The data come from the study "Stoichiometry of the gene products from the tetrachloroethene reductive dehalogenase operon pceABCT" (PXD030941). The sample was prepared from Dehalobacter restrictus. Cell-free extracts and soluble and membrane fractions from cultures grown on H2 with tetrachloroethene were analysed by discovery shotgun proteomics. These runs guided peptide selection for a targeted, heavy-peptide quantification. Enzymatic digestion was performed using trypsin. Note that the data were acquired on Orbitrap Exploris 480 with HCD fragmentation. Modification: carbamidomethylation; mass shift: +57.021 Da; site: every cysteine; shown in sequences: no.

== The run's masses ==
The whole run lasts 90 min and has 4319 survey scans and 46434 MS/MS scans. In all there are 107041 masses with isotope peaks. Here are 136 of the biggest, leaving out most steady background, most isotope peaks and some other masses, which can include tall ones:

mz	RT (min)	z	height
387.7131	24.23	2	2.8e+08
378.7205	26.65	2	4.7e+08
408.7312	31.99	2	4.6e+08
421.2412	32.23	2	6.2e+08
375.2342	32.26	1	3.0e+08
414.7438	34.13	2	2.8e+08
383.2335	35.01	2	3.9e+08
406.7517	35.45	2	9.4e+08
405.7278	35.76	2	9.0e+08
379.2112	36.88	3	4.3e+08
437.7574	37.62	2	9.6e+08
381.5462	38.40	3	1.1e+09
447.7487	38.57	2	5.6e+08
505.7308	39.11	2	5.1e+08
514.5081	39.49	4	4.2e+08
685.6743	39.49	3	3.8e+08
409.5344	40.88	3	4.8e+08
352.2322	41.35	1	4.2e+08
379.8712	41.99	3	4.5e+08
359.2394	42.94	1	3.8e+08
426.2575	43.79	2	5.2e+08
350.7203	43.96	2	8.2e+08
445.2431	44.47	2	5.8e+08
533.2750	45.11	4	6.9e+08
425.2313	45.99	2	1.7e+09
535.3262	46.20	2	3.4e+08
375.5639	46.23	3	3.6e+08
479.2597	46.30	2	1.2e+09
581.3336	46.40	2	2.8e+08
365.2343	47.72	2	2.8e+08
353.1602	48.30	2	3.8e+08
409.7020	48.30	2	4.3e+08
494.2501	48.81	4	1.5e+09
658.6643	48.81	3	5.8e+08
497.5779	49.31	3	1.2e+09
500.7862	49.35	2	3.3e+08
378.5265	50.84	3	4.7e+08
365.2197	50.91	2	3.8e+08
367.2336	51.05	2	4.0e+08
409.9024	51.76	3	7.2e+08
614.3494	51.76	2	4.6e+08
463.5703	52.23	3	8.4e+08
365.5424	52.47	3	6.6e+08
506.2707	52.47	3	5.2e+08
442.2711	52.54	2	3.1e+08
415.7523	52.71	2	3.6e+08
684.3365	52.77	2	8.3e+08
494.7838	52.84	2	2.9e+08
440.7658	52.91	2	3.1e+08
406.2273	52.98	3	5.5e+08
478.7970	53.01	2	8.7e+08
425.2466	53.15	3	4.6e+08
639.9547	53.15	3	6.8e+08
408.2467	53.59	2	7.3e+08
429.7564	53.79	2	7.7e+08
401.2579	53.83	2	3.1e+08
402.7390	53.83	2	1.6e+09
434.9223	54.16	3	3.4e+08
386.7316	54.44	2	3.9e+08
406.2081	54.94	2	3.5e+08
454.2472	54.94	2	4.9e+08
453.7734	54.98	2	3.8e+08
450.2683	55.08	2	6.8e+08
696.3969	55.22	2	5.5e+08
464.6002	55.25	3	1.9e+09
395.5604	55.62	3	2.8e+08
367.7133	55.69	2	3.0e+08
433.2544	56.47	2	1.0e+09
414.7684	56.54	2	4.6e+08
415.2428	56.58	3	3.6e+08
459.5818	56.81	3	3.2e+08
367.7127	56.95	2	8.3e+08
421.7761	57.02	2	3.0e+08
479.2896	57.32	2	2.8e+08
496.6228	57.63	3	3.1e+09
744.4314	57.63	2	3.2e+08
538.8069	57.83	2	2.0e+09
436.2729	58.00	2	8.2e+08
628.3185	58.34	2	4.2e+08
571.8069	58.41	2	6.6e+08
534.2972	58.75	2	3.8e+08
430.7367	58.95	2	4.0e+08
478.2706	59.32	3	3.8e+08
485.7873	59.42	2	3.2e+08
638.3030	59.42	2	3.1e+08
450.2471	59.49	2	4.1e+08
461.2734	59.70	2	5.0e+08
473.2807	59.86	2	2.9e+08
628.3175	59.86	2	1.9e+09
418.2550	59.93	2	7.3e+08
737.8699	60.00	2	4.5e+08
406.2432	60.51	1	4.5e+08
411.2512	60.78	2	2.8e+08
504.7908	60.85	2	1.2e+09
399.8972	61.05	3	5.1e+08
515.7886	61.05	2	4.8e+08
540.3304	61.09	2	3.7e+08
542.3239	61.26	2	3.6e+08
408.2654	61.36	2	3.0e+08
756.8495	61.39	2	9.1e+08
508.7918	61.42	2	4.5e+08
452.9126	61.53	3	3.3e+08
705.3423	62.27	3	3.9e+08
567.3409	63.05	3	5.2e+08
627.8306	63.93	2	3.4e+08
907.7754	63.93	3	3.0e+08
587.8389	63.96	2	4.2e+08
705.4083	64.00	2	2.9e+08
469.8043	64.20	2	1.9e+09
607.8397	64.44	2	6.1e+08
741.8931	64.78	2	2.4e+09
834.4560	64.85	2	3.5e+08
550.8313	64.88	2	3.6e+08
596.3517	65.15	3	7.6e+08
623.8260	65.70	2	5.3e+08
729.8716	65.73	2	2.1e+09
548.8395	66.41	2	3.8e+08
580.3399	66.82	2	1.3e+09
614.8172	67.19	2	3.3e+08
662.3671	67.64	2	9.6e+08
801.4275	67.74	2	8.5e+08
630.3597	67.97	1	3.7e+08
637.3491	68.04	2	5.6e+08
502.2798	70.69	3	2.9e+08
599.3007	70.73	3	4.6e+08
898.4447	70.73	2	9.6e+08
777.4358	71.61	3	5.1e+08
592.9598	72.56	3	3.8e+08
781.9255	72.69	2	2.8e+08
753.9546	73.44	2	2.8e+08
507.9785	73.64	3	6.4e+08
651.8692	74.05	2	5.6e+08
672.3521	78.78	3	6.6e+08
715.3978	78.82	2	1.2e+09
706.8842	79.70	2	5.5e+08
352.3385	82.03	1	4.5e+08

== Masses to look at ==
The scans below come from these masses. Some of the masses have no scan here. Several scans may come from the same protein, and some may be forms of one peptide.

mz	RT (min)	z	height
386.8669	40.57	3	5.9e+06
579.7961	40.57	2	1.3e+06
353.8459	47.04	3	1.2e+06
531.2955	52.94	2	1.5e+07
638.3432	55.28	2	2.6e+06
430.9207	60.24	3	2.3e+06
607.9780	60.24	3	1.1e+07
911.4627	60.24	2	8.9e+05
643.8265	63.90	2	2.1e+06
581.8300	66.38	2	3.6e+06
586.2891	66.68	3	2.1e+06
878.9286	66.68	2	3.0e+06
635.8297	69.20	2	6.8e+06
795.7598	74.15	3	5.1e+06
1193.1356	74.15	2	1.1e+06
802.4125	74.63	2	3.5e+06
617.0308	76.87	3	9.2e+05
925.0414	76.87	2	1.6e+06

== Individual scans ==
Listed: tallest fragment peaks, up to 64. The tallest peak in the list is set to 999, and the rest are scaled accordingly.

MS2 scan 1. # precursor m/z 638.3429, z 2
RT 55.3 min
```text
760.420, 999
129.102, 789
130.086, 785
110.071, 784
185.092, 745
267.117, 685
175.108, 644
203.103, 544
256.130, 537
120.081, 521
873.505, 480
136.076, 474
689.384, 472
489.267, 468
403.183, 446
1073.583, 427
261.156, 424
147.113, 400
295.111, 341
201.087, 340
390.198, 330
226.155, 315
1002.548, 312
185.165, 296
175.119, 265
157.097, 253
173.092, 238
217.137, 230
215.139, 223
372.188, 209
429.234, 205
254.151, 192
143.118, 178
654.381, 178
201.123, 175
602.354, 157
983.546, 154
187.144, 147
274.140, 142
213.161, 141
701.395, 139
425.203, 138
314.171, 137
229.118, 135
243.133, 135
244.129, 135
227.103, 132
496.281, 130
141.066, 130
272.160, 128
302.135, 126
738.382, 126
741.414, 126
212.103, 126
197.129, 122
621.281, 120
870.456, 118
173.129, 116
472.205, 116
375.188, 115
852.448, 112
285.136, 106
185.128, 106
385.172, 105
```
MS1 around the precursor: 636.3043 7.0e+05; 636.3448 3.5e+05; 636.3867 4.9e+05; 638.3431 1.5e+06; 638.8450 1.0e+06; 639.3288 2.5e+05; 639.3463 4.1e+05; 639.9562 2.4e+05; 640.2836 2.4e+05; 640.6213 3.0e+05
Peak labels: 129.102 -> y1-H2O+; 130.086 -> y1-NH3+; 147.113 -> y1+; 173.092 -> TA internal; 173.129 -> SI-CO internal; 175.108 -> a2+; 185.092 -> b2-H2O+; 185.128 -> IA internal; 185.165 -> IV-CO internal; 201.087 -> AE internal; 201.123 -> SI internal; 203.103 -> b2+; 213.161 -> IV internal; 215.139 -> EI-CO internal; 229.118 -> VE internal; 243.133 -> EI internal; 244.129 -> y2-NH3+; 254.151 -> IAS-H2O internal; 256.130 -> b3-H2O+; 261.156 -> y2+; 272.160 -> IAS internal; 274.140 -> b3+; 302.135 -> TAE internal; 314.171 -> AEI internal; 372.188 -> y3-H2O+; 375.188 -> a4+; 385.172 -> b4-H2O+; 390.198 -> y3+; 403.183 -> b4+; 429.234 -> SIVE internal; 489.267 -> y4+; 602.354 -> y5+; 689.384 -> y6+; 760.420 -> y7+; 873.505 -> y8+; 1002.548 -> y9+; 1073.583 -> y10+
First choice: TTAEIASIVENK [firm]

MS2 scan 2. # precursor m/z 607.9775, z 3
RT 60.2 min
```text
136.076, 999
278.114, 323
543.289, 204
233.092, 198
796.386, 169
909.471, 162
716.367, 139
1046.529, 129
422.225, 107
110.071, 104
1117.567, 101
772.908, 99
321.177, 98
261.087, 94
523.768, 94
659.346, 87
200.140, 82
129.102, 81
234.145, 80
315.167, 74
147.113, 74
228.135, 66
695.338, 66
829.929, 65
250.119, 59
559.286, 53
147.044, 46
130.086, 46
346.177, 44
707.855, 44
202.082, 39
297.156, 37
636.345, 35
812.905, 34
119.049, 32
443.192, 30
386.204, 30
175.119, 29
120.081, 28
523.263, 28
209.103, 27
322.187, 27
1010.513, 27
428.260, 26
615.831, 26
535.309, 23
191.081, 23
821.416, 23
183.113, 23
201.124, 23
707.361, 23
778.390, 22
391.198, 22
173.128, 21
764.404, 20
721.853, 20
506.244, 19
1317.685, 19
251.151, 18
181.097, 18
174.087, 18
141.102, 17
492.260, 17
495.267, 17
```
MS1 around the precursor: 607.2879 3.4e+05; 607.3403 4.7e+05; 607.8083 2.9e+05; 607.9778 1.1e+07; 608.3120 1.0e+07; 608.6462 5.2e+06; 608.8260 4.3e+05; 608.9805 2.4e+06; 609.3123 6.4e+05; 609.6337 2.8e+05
Peak labels: 110.071 -> immonium H; 129.102 -> y1-H2O+; 130.086 -> y1-NH3+; 136.076 -> immonium Y; 147.113 -> y1+; 173.128 -> SL-CO internal; 174.087 -> NS-CO internal; 183.113 -> SL-H2O internal; 200.140 -> NI-CO internal; 201.124 -> SL internal; 202.082 -> NS internal; 209.103 -> AH internal; 228.135 -> NI internal; 234.145 -> y2+; 250.119 -> a2+; 251.151 -> HL internal; 261.087 -> b2-NH3+; 278.114 -> b2+; 297.156 -> INS-H2O internal; 315.167 -> INS internal; 321.177 -> y3+; 322.187 -> LAH internal; 386.204 -> NSLA internal; 391.198 -> b3+; 422.225 -> y4+; 523.768 -> y9++; 535.309 -> y5+; 559.286 -> y10++; 615.831 -> y11++; 659.346 -> y12++; 695.338 -> y6+; 707.361 -> y13-H2O++; 707.855 -> y13-NH3++; 716.367 -> y13++; 772.908 -> y14++; 796.386 -> y7+; 821.416 -> y15-NH3++; 829.929 -> y15++; 909.471 -> y8+; 1046.529 -> y9+; 1117.567 -> y10+; 1317.685 -> y12+
First choice: YNINSLAHLTCITSSK [firm]

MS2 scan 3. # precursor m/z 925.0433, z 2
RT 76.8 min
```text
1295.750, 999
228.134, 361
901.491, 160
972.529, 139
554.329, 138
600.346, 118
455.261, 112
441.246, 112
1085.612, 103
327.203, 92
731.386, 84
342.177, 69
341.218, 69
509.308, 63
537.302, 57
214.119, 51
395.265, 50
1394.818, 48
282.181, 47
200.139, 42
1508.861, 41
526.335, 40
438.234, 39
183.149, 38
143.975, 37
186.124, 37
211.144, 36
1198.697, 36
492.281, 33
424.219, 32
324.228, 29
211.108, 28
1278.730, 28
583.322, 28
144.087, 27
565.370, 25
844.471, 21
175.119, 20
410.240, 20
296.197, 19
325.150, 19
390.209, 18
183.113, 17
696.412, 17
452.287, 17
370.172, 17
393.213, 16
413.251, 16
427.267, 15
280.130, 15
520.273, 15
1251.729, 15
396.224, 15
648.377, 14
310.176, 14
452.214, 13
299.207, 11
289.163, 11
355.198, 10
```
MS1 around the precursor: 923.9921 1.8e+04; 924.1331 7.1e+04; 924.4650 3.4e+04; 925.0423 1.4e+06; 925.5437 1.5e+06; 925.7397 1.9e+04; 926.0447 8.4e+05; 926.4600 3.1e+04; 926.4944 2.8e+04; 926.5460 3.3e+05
Peak labels: 175.119 -> y1+; 183.149 -> PI-CO internal; 186.124 -> NV-CO internal; 200.139 -> a2+; 211.108 -> b2-NH3+; 211.144 -> PI internal; 214.119 -> NV internal; 228.134 -> b2+; 289.163 -> y2+; 324.228 -> PIL internal; 327.203 -> INV internal; 341.218 -> b3+; 342.177 -> NIN internal; 390.209 -> y3+; 395.265 -> PILA internal; 427.267 -> a4+; 438.234 -> b4-NH3+; 441.246 -> NINV internal; 452.287 -> PILAG internal; 455.261 -> b4+; 526.335 -> a5+; 537.302 -> b5-NH3+; 554.329 -> b5+; 565.370 -> PILAGI internal; 583.322 -> y5-NH3+; 600.346 -> y5+; 648.377 -> y12++; 731.386 -> y6+; 844.471 -> y7+; 901.491 -> y8+; 972.529 -> y9+; 1085.612 -> y10+; 1198.697 -> y11+; 1278.730 -> y12-NH3+; 1295.750 -> y12+; 1394.818 -> y13+; 1508.861 -> y14+
First choice: LNINVPILAGIMPITNR [firm]

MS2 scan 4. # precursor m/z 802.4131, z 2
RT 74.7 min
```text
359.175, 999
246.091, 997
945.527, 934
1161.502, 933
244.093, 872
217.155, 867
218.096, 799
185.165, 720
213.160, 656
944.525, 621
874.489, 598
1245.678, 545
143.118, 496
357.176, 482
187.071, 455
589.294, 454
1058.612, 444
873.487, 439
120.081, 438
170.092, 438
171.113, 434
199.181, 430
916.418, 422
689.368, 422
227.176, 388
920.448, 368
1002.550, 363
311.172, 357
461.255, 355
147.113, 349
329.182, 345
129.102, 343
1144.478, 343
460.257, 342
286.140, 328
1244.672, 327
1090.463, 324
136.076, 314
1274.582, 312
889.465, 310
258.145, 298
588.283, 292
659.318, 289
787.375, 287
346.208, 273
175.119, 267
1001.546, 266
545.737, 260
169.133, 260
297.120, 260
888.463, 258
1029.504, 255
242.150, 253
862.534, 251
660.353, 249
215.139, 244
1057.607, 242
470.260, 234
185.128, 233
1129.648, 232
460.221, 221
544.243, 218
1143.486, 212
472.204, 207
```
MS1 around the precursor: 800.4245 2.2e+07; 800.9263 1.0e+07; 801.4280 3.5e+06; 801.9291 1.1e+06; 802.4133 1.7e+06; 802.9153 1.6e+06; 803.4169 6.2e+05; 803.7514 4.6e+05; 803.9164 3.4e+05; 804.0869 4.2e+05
Peak labels: 217.155 -> y2+; 218.096 -> a2+; 242.150 -> GAI internal; 244.093 -> DGA internal; 246.091 -> b2+; 357.176 -> DGAI internal; 359.175 -> b3+; 460.221 -> b4+; 588.283 -> b6+; 659.318 -> b7+; 787.375 -> b8+; 1090.463 -> b11+; 1143.486 -> b12-H2O+; 1144.478 -> b12-NH3+; 1161.502 -> b12+; 1274.582 -> b13+
First choice: NMITGAAQMDGAILVV [firm]

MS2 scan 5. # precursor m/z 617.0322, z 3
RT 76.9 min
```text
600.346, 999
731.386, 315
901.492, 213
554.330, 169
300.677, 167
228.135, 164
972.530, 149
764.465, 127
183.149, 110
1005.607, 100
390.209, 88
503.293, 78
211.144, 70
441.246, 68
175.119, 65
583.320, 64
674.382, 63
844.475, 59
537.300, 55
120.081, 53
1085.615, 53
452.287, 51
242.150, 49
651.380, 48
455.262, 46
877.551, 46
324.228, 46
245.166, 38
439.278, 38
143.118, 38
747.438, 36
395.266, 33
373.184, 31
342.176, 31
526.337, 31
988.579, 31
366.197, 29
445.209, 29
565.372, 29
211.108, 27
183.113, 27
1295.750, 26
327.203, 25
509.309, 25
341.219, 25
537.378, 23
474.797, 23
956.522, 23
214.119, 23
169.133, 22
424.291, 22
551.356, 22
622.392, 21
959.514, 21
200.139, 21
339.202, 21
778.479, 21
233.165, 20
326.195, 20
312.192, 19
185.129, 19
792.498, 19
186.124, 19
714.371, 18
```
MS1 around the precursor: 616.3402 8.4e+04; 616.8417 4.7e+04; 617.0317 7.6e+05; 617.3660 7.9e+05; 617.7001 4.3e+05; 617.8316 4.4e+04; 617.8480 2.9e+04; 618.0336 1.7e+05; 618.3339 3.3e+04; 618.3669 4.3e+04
Same neutral mass as scan 3, at another charge and at about the same time. The peaks in common include scan 3's y3+, y5+, y6+, y7+, y8+, y9+, y10+ and y12+.
Peak labels: 175.119 -> y1+; 183.149 -> PI-CO internal; 185.129 -> LA internal; 186.124 -> NV-CO internal; 200.139 -> a2+; 211.108 -> b2-NH3+; 211.144 -> PI internal; 214.119 -> NV internal; 228.135 -> b2+; 242.150 -> LAG internal; 300.677 -> y5++; 312.192 -> PIT internal; 324.228 -> PIL internal; 327.203 -> INV internal; 341.219 -> b3+; 342.176 -> NIN internal; 366.197 -> y6++; 373.184 -> y3-NH3+; 390.209 -> y3+; 395.266 -> PILA internal; 441.246 -> NINV internal; 452.287 -> PILAG internal; 455.262 -> b4+; 503.293 -> y4+; 526.337 -> a5+; 537.300 -> b5-NH3+; 554.330 -> b5+; 565.372 -> PILAGI internal; 583.320 -> y5-NH3+; 600.346 -> y5+; 651.380 -> b6+; 731.386 -> y6+; 747.438 -> b7-NH3+; 764.465 -> b7+; 844.475 -> y7+; 877.551 -> b8+; 901.492 -> y8+; 972.530 -> y9+; 988.579 -> b10-NH3+; 1005.607 -> b10+; 1085.615 -> y10+; 1295.750 -> y12+
First choice: LNINVPILAGIMPITNR [firm]

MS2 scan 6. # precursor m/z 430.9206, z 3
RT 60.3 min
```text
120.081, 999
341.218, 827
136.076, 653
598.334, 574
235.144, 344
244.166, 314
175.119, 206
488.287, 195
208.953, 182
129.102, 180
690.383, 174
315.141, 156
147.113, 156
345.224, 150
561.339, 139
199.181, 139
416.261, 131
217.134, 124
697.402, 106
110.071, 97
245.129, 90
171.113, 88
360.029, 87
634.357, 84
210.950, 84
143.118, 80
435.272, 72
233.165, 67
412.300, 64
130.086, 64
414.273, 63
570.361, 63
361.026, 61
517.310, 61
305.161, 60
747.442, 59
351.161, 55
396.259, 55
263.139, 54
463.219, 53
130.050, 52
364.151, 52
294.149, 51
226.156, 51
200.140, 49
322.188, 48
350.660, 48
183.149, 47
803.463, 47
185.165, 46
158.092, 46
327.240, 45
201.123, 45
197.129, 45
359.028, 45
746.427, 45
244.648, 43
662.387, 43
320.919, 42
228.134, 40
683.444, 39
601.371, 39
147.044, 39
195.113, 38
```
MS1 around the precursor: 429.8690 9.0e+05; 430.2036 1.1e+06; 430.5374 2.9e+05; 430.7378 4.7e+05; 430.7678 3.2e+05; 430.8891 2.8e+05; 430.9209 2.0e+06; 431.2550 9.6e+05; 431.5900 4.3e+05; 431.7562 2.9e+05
Peak labels: 120.081 -> immonium F; 129.102 -> y1-H2O+; 130.086 -> y1-NH3+; 147.113 -> y1+; 171.113 -> y3++; 226.156 -> y2-H2O+; 244.166 -> y2+; 244.648 -> y4++; 327.240 -> b3+; 341.218 -> y3+; 364.151 -> SFE internal; 396.259 -> b4-H2O+; 414.273 -> b4+; 463.219 -> VSFE internal; 488.287 -> y4+; 561.339 -> b5+; 601.371 -> y5+; 662.387 -> a6+; 690.383 -> b6+; 803.463 -> b7+
First choice: KVVSFEIFPPK [firm]

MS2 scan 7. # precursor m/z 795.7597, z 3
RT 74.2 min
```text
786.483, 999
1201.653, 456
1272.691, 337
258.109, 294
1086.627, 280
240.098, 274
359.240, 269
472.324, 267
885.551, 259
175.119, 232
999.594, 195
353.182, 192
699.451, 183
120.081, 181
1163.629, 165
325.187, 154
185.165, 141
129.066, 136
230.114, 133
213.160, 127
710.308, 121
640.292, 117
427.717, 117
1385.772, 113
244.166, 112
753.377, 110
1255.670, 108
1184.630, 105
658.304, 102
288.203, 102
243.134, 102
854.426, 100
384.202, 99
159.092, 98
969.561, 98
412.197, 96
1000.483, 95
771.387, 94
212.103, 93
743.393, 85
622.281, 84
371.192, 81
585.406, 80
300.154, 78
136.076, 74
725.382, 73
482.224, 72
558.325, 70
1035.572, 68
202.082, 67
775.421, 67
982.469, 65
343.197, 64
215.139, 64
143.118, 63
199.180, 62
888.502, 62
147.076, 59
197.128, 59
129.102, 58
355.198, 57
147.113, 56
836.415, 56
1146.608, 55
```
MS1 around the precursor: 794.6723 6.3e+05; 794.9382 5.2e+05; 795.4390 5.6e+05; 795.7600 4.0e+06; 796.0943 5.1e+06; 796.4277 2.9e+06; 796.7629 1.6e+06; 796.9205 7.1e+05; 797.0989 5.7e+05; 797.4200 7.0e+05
Peak labels: 175.119 -> y1+; 197.128 -> TL-H2O internal; 202.082 -> SN internal; 215.139 -> TL internal; 230.114 -> a2+; 240.098 -> b2-H2O+; 243.134 -> IE internal; 258.109 -> b2+; 288.203 -> y2+; 300.154 -> IEG internal; 343.197 -> a3+; 353.182 -> b3-H2O+; 359.240 -> y3+; 371.192 -> b3+; 472.324 -> y4+; 482.224 -> b4-H2O+; 585.406 -> y5+; 640.292 -> b6-H2O+; 658.304 -> b6+; 699.451 -> y6+; 743.393 -> a7+; 753.377 -> b7-H2O+; 771.387 -> b7+; 786.483 -> y7+; 854.426 -> b8-H2O+; 885.551 -> y8+; 999.594 -> y9+; 1086.627 -> y10+; 1201.653 -> y11+; 1255.670 -> y12-NH3+; 1272.691 -> y12+; 1385.772 -> y13+
First choice: EQIEGTLTQLADSNVSNILALR [firm]

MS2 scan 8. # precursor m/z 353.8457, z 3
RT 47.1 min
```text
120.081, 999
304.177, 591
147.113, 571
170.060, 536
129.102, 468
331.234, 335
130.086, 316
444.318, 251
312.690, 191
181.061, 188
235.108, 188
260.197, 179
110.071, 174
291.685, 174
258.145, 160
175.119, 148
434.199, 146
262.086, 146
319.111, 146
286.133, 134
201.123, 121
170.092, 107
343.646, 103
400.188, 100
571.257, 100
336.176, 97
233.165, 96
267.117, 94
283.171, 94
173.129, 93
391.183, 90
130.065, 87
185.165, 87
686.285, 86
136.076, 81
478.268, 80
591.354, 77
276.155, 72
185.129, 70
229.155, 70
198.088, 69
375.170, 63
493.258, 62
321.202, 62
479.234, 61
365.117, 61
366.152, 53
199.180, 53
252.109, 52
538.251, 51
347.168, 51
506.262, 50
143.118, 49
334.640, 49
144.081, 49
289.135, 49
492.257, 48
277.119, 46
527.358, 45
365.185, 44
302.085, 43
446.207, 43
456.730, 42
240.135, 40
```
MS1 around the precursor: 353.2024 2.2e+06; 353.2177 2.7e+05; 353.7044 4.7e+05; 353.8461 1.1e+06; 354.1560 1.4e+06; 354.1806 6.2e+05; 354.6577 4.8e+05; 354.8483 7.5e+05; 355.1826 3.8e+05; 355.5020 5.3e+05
Peak labels: 110.071 -> immonium H; 120.081 -> immonium F; 175.119 -> y1+; 233.165 -> a2+; 286.133 -> y5++; 334.640 -> y6-H2O++; 343.646 -> y6++; 347.168 -> y3+; 391.183 -> y7-H2O++; 400.188 -> y7++; 434.199 -> y4+; 456.730 -> y8++; 571.257 -> y5+; 686.285 -> y6+
First choice: FLLDHSGDR [firm]

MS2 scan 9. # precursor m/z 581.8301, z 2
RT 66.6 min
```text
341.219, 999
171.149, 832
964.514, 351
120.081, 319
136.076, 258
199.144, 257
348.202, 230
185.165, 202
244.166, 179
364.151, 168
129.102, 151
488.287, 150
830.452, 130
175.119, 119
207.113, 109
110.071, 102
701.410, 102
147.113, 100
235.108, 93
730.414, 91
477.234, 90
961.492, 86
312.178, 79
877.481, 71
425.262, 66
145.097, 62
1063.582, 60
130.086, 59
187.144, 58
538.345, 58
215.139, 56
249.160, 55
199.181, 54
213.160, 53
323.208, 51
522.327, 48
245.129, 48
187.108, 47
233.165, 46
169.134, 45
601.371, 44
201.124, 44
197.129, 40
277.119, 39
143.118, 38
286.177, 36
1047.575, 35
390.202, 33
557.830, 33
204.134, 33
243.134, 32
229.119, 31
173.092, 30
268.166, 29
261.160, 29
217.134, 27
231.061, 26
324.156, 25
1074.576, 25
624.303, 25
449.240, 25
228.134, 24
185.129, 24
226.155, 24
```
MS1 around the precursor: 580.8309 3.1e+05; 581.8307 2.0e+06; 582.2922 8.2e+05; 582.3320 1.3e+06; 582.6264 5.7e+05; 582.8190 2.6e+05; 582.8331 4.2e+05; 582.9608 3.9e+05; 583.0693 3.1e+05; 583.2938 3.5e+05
Relative to scan 6, this peptide measures about 128.09 Da lighter. Shared peaks include scan 6's y1+, y2+, y3+, y4+ and y5+. Moved by the same mass: scan 6's b3+ to 199.144 (b2+ here), b4+ to 286.177 (b3+ here).
Peak labels: 120.081 -> immonium F; 129.102 -> y1-H2O+; 130.086 -> y1-NH3+; 147.113 -> y1+; 171.149 -> a2+; 187.108 -> VS internal; 199.144 -> b2+; 207.113 -> SF-CO internal; 215.139 -> EI-CO internal; 217.134 -> FP-CO internal; 226.155 -> y2-H2O+; 233.165 -> IF-CO internal; 235.108 -> SF internal; 243.134 -> EI internal; 244.166 -> y2+; 245.129 -> FP internal; 261.160 -> IF internal; 268.166 -> b3-H2O+; 277.119 -> FE internal; 286.177 -> b3+; 323.208 -> y3-H2O+; 341.219 -> y3+; 364.151 -> SFE internal; 390.202 -> FEI internal; 477.234 -> SFEI internal; 488.287 -> y4+; 601.371 -> y5+; 730.414 -> y6+; 877.481 -> y7+; 964.514 -> y8+; 1063.582 -> y9+
First choice: VVSFEIFPPK [firm]

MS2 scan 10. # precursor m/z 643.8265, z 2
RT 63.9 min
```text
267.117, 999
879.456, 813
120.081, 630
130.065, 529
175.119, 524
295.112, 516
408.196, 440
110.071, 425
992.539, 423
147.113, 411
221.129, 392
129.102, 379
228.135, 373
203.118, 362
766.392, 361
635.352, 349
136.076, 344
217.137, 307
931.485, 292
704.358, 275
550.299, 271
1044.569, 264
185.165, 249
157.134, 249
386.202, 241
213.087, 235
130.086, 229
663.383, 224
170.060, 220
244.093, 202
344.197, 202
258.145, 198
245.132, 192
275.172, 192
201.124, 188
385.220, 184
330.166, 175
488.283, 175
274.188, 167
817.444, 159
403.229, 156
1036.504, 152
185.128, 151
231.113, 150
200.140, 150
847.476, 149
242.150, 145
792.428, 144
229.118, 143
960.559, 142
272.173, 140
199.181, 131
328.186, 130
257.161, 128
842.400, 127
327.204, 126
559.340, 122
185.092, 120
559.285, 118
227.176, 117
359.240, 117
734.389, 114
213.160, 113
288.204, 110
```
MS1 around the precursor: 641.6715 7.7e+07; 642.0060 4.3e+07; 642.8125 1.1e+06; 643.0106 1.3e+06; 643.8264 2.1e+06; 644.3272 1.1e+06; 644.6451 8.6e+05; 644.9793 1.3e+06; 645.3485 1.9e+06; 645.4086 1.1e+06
Peak labels: 120.081 -> immonium F; 129.102 -> y1-H2O+; 130.086 -> y1-NH3+; 147.113 -> y1+; 231.113 -> b2-CH4SO+; 257.161 -> y2-H2O+; 258.145 -> y2-NH3+; 267.117 -> a2+; 275.172 -> y2+; 295.112 -> b2+; 330.166 -> ISE internal; 344.197 -> b3-CH4SO+; 385.220 -> y3-H2O+; 386.202 -> y3-NH3+; 403.229 -> y3+; 408.196 -> b3+; 550.299 -> y4+; 663.383 -> y5+; 792.428 -> y6+; 879.456 -> y7+; 992.539 -> y8+
First choice: M(ox)FISELFQQK [firm]
Likely also present: LAAAHIENAGNVMFEALR (3+), giving 175.119 -> y1+; 185.128 -> b2+; 288.204 -> y2+; 327.204 -> b4+; 359.240 -> y3+; 488.283 -> y4+; 635.352 -> y5+; 766.392 -> y6+

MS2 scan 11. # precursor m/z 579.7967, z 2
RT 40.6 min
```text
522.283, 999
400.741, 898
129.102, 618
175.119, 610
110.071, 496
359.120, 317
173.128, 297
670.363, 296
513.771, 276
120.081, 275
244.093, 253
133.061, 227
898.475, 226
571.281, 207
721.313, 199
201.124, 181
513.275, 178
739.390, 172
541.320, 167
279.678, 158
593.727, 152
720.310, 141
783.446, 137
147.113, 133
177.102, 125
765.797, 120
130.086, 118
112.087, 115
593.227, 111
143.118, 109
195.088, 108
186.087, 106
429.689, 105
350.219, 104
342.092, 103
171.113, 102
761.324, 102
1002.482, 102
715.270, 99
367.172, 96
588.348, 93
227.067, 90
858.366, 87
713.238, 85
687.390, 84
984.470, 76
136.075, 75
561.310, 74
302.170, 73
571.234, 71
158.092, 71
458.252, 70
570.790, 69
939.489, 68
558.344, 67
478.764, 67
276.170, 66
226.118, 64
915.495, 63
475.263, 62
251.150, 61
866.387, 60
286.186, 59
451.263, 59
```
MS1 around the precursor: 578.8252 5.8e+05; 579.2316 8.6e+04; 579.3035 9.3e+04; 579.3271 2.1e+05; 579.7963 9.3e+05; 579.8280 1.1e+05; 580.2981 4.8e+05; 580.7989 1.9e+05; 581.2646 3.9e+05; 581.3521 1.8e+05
Peak labels: 112.087 -> immonium R-NH3; 158.092 -> y1-NH3+; 175.119 -> y1+; 227.067 -> b2-NH3+; 244.093 -> b2+; 279.678 -> y4++; 342.092 -> b3-NH3+; 359.120 -> b3+; 400.741 -> y6++; 458.252 -> y7++; 513.275 -> y8-H2O++; 513.771 -> y8-NH3++; 522.283 -> y8++; 541.320 -> y4-NH3+; 558.344 -> y4+; 570.790 -> precursor-H2O++; 571.281 -> precursor-NH3++; 670.363 -> y5-NH3+; 687.390 -> y5+; 783.446 -> y6-NH3+; 898.475 -> y7-NH3+; 915.495 -> y7+; 984.470 -> b8+
First choice: DQDIENLRR [firm]

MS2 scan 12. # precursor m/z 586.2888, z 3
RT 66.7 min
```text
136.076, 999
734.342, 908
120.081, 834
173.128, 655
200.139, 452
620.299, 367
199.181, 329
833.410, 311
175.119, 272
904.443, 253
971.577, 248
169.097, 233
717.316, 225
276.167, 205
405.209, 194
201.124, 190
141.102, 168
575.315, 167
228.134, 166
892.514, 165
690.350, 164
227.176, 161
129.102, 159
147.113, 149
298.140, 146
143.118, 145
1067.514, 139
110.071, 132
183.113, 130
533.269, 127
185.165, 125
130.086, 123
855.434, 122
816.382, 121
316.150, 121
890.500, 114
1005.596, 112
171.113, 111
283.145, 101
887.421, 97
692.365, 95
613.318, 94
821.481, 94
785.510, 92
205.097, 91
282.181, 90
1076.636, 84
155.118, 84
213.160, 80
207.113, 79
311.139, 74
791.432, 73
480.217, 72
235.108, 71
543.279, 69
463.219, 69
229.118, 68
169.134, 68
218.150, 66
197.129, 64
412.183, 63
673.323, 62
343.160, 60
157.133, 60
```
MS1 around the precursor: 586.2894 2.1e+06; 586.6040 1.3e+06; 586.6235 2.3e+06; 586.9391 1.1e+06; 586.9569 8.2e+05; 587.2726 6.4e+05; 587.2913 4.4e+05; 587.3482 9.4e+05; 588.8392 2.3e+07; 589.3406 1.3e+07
Peak labels: 120.081 -> immonium F; 136.076 -> immonium Y; 143.118 -> AV-CO internal; 171.113 -> AV internal; 173.128 -> SL-CO internal; 175.119 -> y1+; 183.113 -> SL-H2O internal; 200.139 -> a2+; 201.124 -> SL internal; 207.113 -> YA-CO internal; 228.134 -> b2+; 229.118 -> LD internal; 235.108 -> YA internal; 276.167 -> y2+; 283.145 -> FY-CO internal; 298.140 -> LDS-H2O internal; 311.139 -> FY internal; 316.150 -> LDS internal; 343.160 -> b3+; 405.209 -> y3+; 412.183 -> b4-H2O+; 463.219 -> DSLF internal; 533.269 -> y4+; 543.279 -> b5+; 620.299 -> y5+; 673.323 -> b6-NH3+; 690.350 -> b6+; 717.316 -> y6-NH3+; 734.342 -> y6+; 816.382 -> y7-NH3+; 833.410 -> y7+; 887.421 -> y8-NH3+; 904.443 -> y8+; 1067.514 -> y9+
First choice: NLDSLFYAVNSQETR [firm]

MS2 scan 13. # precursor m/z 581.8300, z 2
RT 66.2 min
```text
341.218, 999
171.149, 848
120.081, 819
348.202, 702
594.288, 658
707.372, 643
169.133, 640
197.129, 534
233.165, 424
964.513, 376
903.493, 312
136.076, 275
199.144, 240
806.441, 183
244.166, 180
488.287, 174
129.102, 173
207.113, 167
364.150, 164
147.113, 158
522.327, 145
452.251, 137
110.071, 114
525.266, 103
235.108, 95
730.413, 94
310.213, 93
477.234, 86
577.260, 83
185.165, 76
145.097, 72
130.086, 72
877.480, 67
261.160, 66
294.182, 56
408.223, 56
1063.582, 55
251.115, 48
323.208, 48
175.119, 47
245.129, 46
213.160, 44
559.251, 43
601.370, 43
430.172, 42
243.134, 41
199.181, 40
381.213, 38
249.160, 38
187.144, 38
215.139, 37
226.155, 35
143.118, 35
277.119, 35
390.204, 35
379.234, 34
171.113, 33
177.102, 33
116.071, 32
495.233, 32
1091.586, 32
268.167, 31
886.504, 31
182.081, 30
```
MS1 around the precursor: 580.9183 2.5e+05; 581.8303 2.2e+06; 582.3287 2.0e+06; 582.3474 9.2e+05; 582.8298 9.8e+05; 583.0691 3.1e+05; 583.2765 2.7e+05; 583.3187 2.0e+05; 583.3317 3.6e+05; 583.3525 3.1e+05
The same precursor as scan 9 and at about the same time. Recurring here: that scan's y2+, y3+, y4+, y5+, y6+, y7+, y8+ and y9+.
Peak labels: 120.081 -> immonium F; 129.102 -> y1-H2O+; 130.086 -> y1-NH3+; 147.113 -> y1+; 171.149 -> a2+; 199.144 -> b2+; 226.155 -> y2-H2O+; 244.166 -> y2+; 268.167 -> b3-H2O+; 323.208 -> y3-H2O+; 341.218 -> y3+; 364.150 -> SFE internal; 390.204 -> FEI internal; 477.234 -> SFEI internal; 488.287 -> y4+; 601.370 -> y5+; 730.413 -> y6+; 877.480 -> y7+; 964.513 -> y8+; 1063.582 -> y9+
First choice: VVSFEIFPPK [firm]

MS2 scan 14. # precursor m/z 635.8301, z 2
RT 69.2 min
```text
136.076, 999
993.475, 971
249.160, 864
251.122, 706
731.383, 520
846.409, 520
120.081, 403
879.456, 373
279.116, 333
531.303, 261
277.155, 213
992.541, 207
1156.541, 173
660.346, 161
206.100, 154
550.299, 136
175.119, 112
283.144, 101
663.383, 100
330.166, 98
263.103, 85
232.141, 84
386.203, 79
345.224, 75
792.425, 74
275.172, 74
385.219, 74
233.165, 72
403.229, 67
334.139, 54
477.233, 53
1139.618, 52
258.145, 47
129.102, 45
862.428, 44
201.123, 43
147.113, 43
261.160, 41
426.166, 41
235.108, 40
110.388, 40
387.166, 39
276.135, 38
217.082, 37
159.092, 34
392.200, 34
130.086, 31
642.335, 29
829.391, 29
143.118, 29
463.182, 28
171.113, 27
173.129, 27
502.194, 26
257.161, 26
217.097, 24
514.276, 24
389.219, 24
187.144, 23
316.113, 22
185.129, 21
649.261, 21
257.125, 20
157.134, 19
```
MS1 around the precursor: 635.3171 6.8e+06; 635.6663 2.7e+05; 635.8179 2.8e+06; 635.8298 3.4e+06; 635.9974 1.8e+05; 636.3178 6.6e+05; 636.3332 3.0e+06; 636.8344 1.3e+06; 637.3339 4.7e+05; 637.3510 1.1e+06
Compared with scan 10, this peptide measures about 15.99 Da lighter. The peaks in common include scan 10's y1+, y2+, y3+, y4+, y5+, y6+, y7+ and y8+. Moved by the same mass: scan 10's b2+ to 279.116, b3+ to 392.200.
Peak labels: 120.081 -> immonium F; 129.102 -> y1-H2O+; 130.086 -> y1-NH3+; 147.113 -> y1+; 251.122 -> a2+; 257.161 -> y2-H2O+; 258.145 -> y2-NH3+; 275.172 -> y2+; 279.116 -> b2+; 330.166 -> ISE internal; 385.219 -> y3-H2O+; 386.203 -> y3-NH3+; 389.219 -> LFQ internal; 392.200 -> b3+; 403.229 -> y3+; 477.233 -> FISE internal; 550.299 -> y4+; 663.383 -> y5+; 792.425 -> y6+; 862.428 -> y7-NH3+; 879.456 -> y7+; 992.541 -> y8+; 1139.618 -> y9+
First choice: MFISELFQQK [firm]
Likely also present: LYFDAEWLGR (2+), giving 175.119 -> y1+; 232.141 -> y2+; 277.155 -> b2+; 345.224 -> y3+; 531.303 -> y4+; 660.346 -> y5+; 731.383 -> y6+; 846.409 -> y7+; 993.475 -> y8+; 1156.541 -> y9+

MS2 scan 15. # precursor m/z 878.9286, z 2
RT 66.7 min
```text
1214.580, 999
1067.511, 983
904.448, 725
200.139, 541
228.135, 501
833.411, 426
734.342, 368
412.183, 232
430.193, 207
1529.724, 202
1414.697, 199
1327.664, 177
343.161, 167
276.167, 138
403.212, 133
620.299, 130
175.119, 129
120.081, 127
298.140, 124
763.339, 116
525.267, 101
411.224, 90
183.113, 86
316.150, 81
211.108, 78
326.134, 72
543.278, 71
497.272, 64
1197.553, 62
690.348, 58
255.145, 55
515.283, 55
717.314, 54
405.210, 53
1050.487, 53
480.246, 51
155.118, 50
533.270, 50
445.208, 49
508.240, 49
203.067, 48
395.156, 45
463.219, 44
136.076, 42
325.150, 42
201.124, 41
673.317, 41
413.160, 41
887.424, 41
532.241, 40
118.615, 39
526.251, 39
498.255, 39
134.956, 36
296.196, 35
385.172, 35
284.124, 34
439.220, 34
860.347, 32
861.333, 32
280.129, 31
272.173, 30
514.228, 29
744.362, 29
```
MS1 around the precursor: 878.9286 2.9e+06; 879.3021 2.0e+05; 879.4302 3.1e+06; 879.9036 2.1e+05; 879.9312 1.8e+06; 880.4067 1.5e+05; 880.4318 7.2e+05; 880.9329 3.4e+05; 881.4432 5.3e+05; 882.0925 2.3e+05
The same neutral mass as scan 12, at another charge and at about the same time. The peaks in common include scan 12's y2+, y3+, y4+, y5+, y6+, y7+, y8+ and y9+.
Peak labels: 120.081 -> immonium F; 136.076 -> immonium Y; 175.119 -> y1+; 183.113 -> SL-H2O internal; 200.139 -> a2+; 201.124 -> SL internal; 203.067 -> DS internal; 211.108 -> b2-NH3+; 228.135 -> b2+; 276.167 -> y2+; 298.140 -> LDS-H2O internal; 316.150 -> LDS internal; 325.150 -> b3-H2O+; 326.134 -> b3-NH3+; 343.161 -> b3+; 405.210 -> y3+; 412.183 -> b4-H2O+; 430.193 -> b4+; 463.219 -> DSLF internal; 515.283 -> a5+; 525.267 -> b5-H2O+; 526.251 -> b5-NH3+; 533.270 -> y4+; 543.278 -> b5+; 620.299 -> y5+; 673.317 -> b6-NH3+; 690.348 -> b6+; 717.314 -> y6-NH3+; 734.342 -> y6+; 833.411 -> y7+; 887.424 -> y8-NH3+; 904.448 -> y8+; 1050.487 -> y9-NH3+; 1067.511 -> y9+; 1197.553 -> y10-NH3+; 1214.580 -> y10+; 1327.664 -> y11+; 1414.697 -> y12+; 1529.724 -> y13+
First choice: NLDSLFYAVNSQETR [firm]

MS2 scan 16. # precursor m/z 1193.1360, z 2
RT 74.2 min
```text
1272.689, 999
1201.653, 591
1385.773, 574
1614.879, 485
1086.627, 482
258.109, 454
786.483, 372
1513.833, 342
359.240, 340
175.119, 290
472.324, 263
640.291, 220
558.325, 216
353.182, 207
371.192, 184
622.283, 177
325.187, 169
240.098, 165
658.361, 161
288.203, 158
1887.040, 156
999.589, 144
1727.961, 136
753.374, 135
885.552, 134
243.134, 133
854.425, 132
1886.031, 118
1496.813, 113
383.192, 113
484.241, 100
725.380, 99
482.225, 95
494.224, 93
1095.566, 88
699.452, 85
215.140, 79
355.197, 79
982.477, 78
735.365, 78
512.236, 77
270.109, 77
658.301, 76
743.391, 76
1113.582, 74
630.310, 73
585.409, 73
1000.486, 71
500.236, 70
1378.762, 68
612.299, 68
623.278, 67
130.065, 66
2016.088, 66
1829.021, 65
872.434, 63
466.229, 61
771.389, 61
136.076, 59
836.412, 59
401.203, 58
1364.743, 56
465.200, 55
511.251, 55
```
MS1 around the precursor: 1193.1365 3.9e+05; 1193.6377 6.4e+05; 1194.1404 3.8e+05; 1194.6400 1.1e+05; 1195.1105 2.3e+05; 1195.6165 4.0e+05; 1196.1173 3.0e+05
The same neutral mass as scan 7, in a different charge state and at about the same time. Shared peaks include that scan's y6+, y7+, y8+, y9+, y10+, y11+, y12+ and y13+.
Peak labels: 175.119 -> y1+; 215.140 -> TL internal; 240.098 -> b2-H2O+; 243.134 -> IE internal; 258.109 -> b2+; 288.203 -> y2+; 353.182 -> b3-H2O+; 359.240 -> y3+; 371.192 -> b3+; 401.203 -> IEGT internal; 472.324 -> y4+; 482.225 -> b4-H2O+; 500.236 -> b4+; 585.409 -> y5+; 630.310 -> a6+; 640.291 -> b6-H2O+; 658.301 -> b6+; 699.452 -> y6+; 743.391 -> a7+; 753.374 -> b7-H2O+; 771.389 -> b7+; 786.483 -> y7+; 854.425 -> b8-H2O+; 872.434 -> b8+; 885.552 -> y8+; 982.477 -> b9-H2O+; 999.589 -> y9+; 1000.486 -> b9+; 1086.627 -> y10+; 1095.566 -> b10-H2O+; 1113.582 -> b10+; 1201.653 -> y11+; 1272.689 -> y12+; 1385.773 -> y13+; 1496.813 -> y14-NH3+; 1513.833 -> y14+; 1614.879 -> y15+; 1727.961 -> y16+; 1829.021 -> y17+; 1886.031 -> y18+; 1887.040 -> y18+ M+1
First choice: EQIEGTLTQLADSNVSNILALR [firm]

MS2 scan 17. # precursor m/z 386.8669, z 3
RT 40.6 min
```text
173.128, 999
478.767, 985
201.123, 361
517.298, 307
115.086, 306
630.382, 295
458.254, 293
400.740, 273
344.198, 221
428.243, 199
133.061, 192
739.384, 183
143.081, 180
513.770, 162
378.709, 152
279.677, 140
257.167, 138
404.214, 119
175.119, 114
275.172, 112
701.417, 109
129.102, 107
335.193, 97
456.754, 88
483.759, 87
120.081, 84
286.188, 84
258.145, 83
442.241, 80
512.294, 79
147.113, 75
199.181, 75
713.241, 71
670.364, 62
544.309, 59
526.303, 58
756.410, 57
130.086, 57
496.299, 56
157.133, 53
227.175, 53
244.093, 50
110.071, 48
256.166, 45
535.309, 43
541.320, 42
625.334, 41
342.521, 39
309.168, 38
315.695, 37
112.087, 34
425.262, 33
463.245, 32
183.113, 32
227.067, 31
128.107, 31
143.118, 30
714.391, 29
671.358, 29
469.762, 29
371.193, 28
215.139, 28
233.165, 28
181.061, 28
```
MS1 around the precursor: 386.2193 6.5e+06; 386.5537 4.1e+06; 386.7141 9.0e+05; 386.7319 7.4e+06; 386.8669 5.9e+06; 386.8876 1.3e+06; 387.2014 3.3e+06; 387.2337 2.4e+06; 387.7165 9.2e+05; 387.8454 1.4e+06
The same neutral mass as scan 11, in a different charge state and at about the same time. Shared peaks include that scan's b2+, y1+, y4++, y6++ and y7++.
Peak labels: 112.087 -> immonium R-NH3; 175.119 -> y1+; 227.067 -> b2-NH3+; 244.093 -> b2+; 279.677 -> y4++; 335.193 -> y5-H2O++; 344.198 -> y5++; 400.740 -> y6++; 458.254 -> y7++; 513.770 -> y8-NH3++; 541.320 -> y4-NH3+; 670.364 -> y5-NH3+
First choice: DQDIENLRR [firm]
Likely also present: AALLEQK (2+), giving 143.081 -> b2+; 147.113 -> y1+; 256.166 -> b3+; 275.172 -> y2+; 404.214 -> y3+; 517.298 -> y4+; 630.382 -> y5+; 701.417 -> y6+

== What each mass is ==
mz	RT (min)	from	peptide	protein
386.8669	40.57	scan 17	DQDIENLRR	metF
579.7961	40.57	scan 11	DQDIENLRR	metF
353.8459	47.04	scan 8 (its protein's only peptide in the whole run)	FLLDHSGDR	scfB (rests on one peptide)
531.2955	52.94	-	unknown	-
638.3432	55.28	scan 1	TTAEIASIVENK	metF
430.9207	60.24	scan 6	KVVSFEIFPPK	metF
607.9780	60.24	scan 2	YNINSLAHLTCITSSK	metF
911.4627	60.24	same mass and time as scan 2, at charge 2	YNINSLAHLTCITSSK	metF
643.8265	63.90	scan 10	M(ox)FISELFQQK	metF
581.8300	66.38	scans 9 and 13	VVSFEIFPPK	metF
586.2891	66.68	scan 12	NLDSLFYAVNSQETR	metF
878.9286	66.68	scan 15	NLDSLFYAVNSQETR	metF
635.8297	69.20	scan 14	MFISELFQQK	metF
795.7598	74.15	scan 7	EQIEGTLTQLADSNVSNILALR	metF
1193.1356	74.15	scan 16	EQIEGTLTQLADSNVSNILALR	metF
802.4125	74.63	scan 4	NMITGAAQMDGAILVV	-
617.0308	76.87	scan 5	LNINVPILAGIMPITNR	metF
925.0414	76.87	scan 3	LNINVPILAGIMPITNR	metF

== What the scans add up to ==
- Scans 1, 2, 3, 5, 6, 7, 9, 10, 11, 12, 13, 14, 15, 16 and 17: 9 peptides of Methylenetetrahydrofolate reductase (metF, A0A857DI05). These scans cover residues 1-21, 57-106, 156-164, 194-210 and 282-296 of its 302 residues.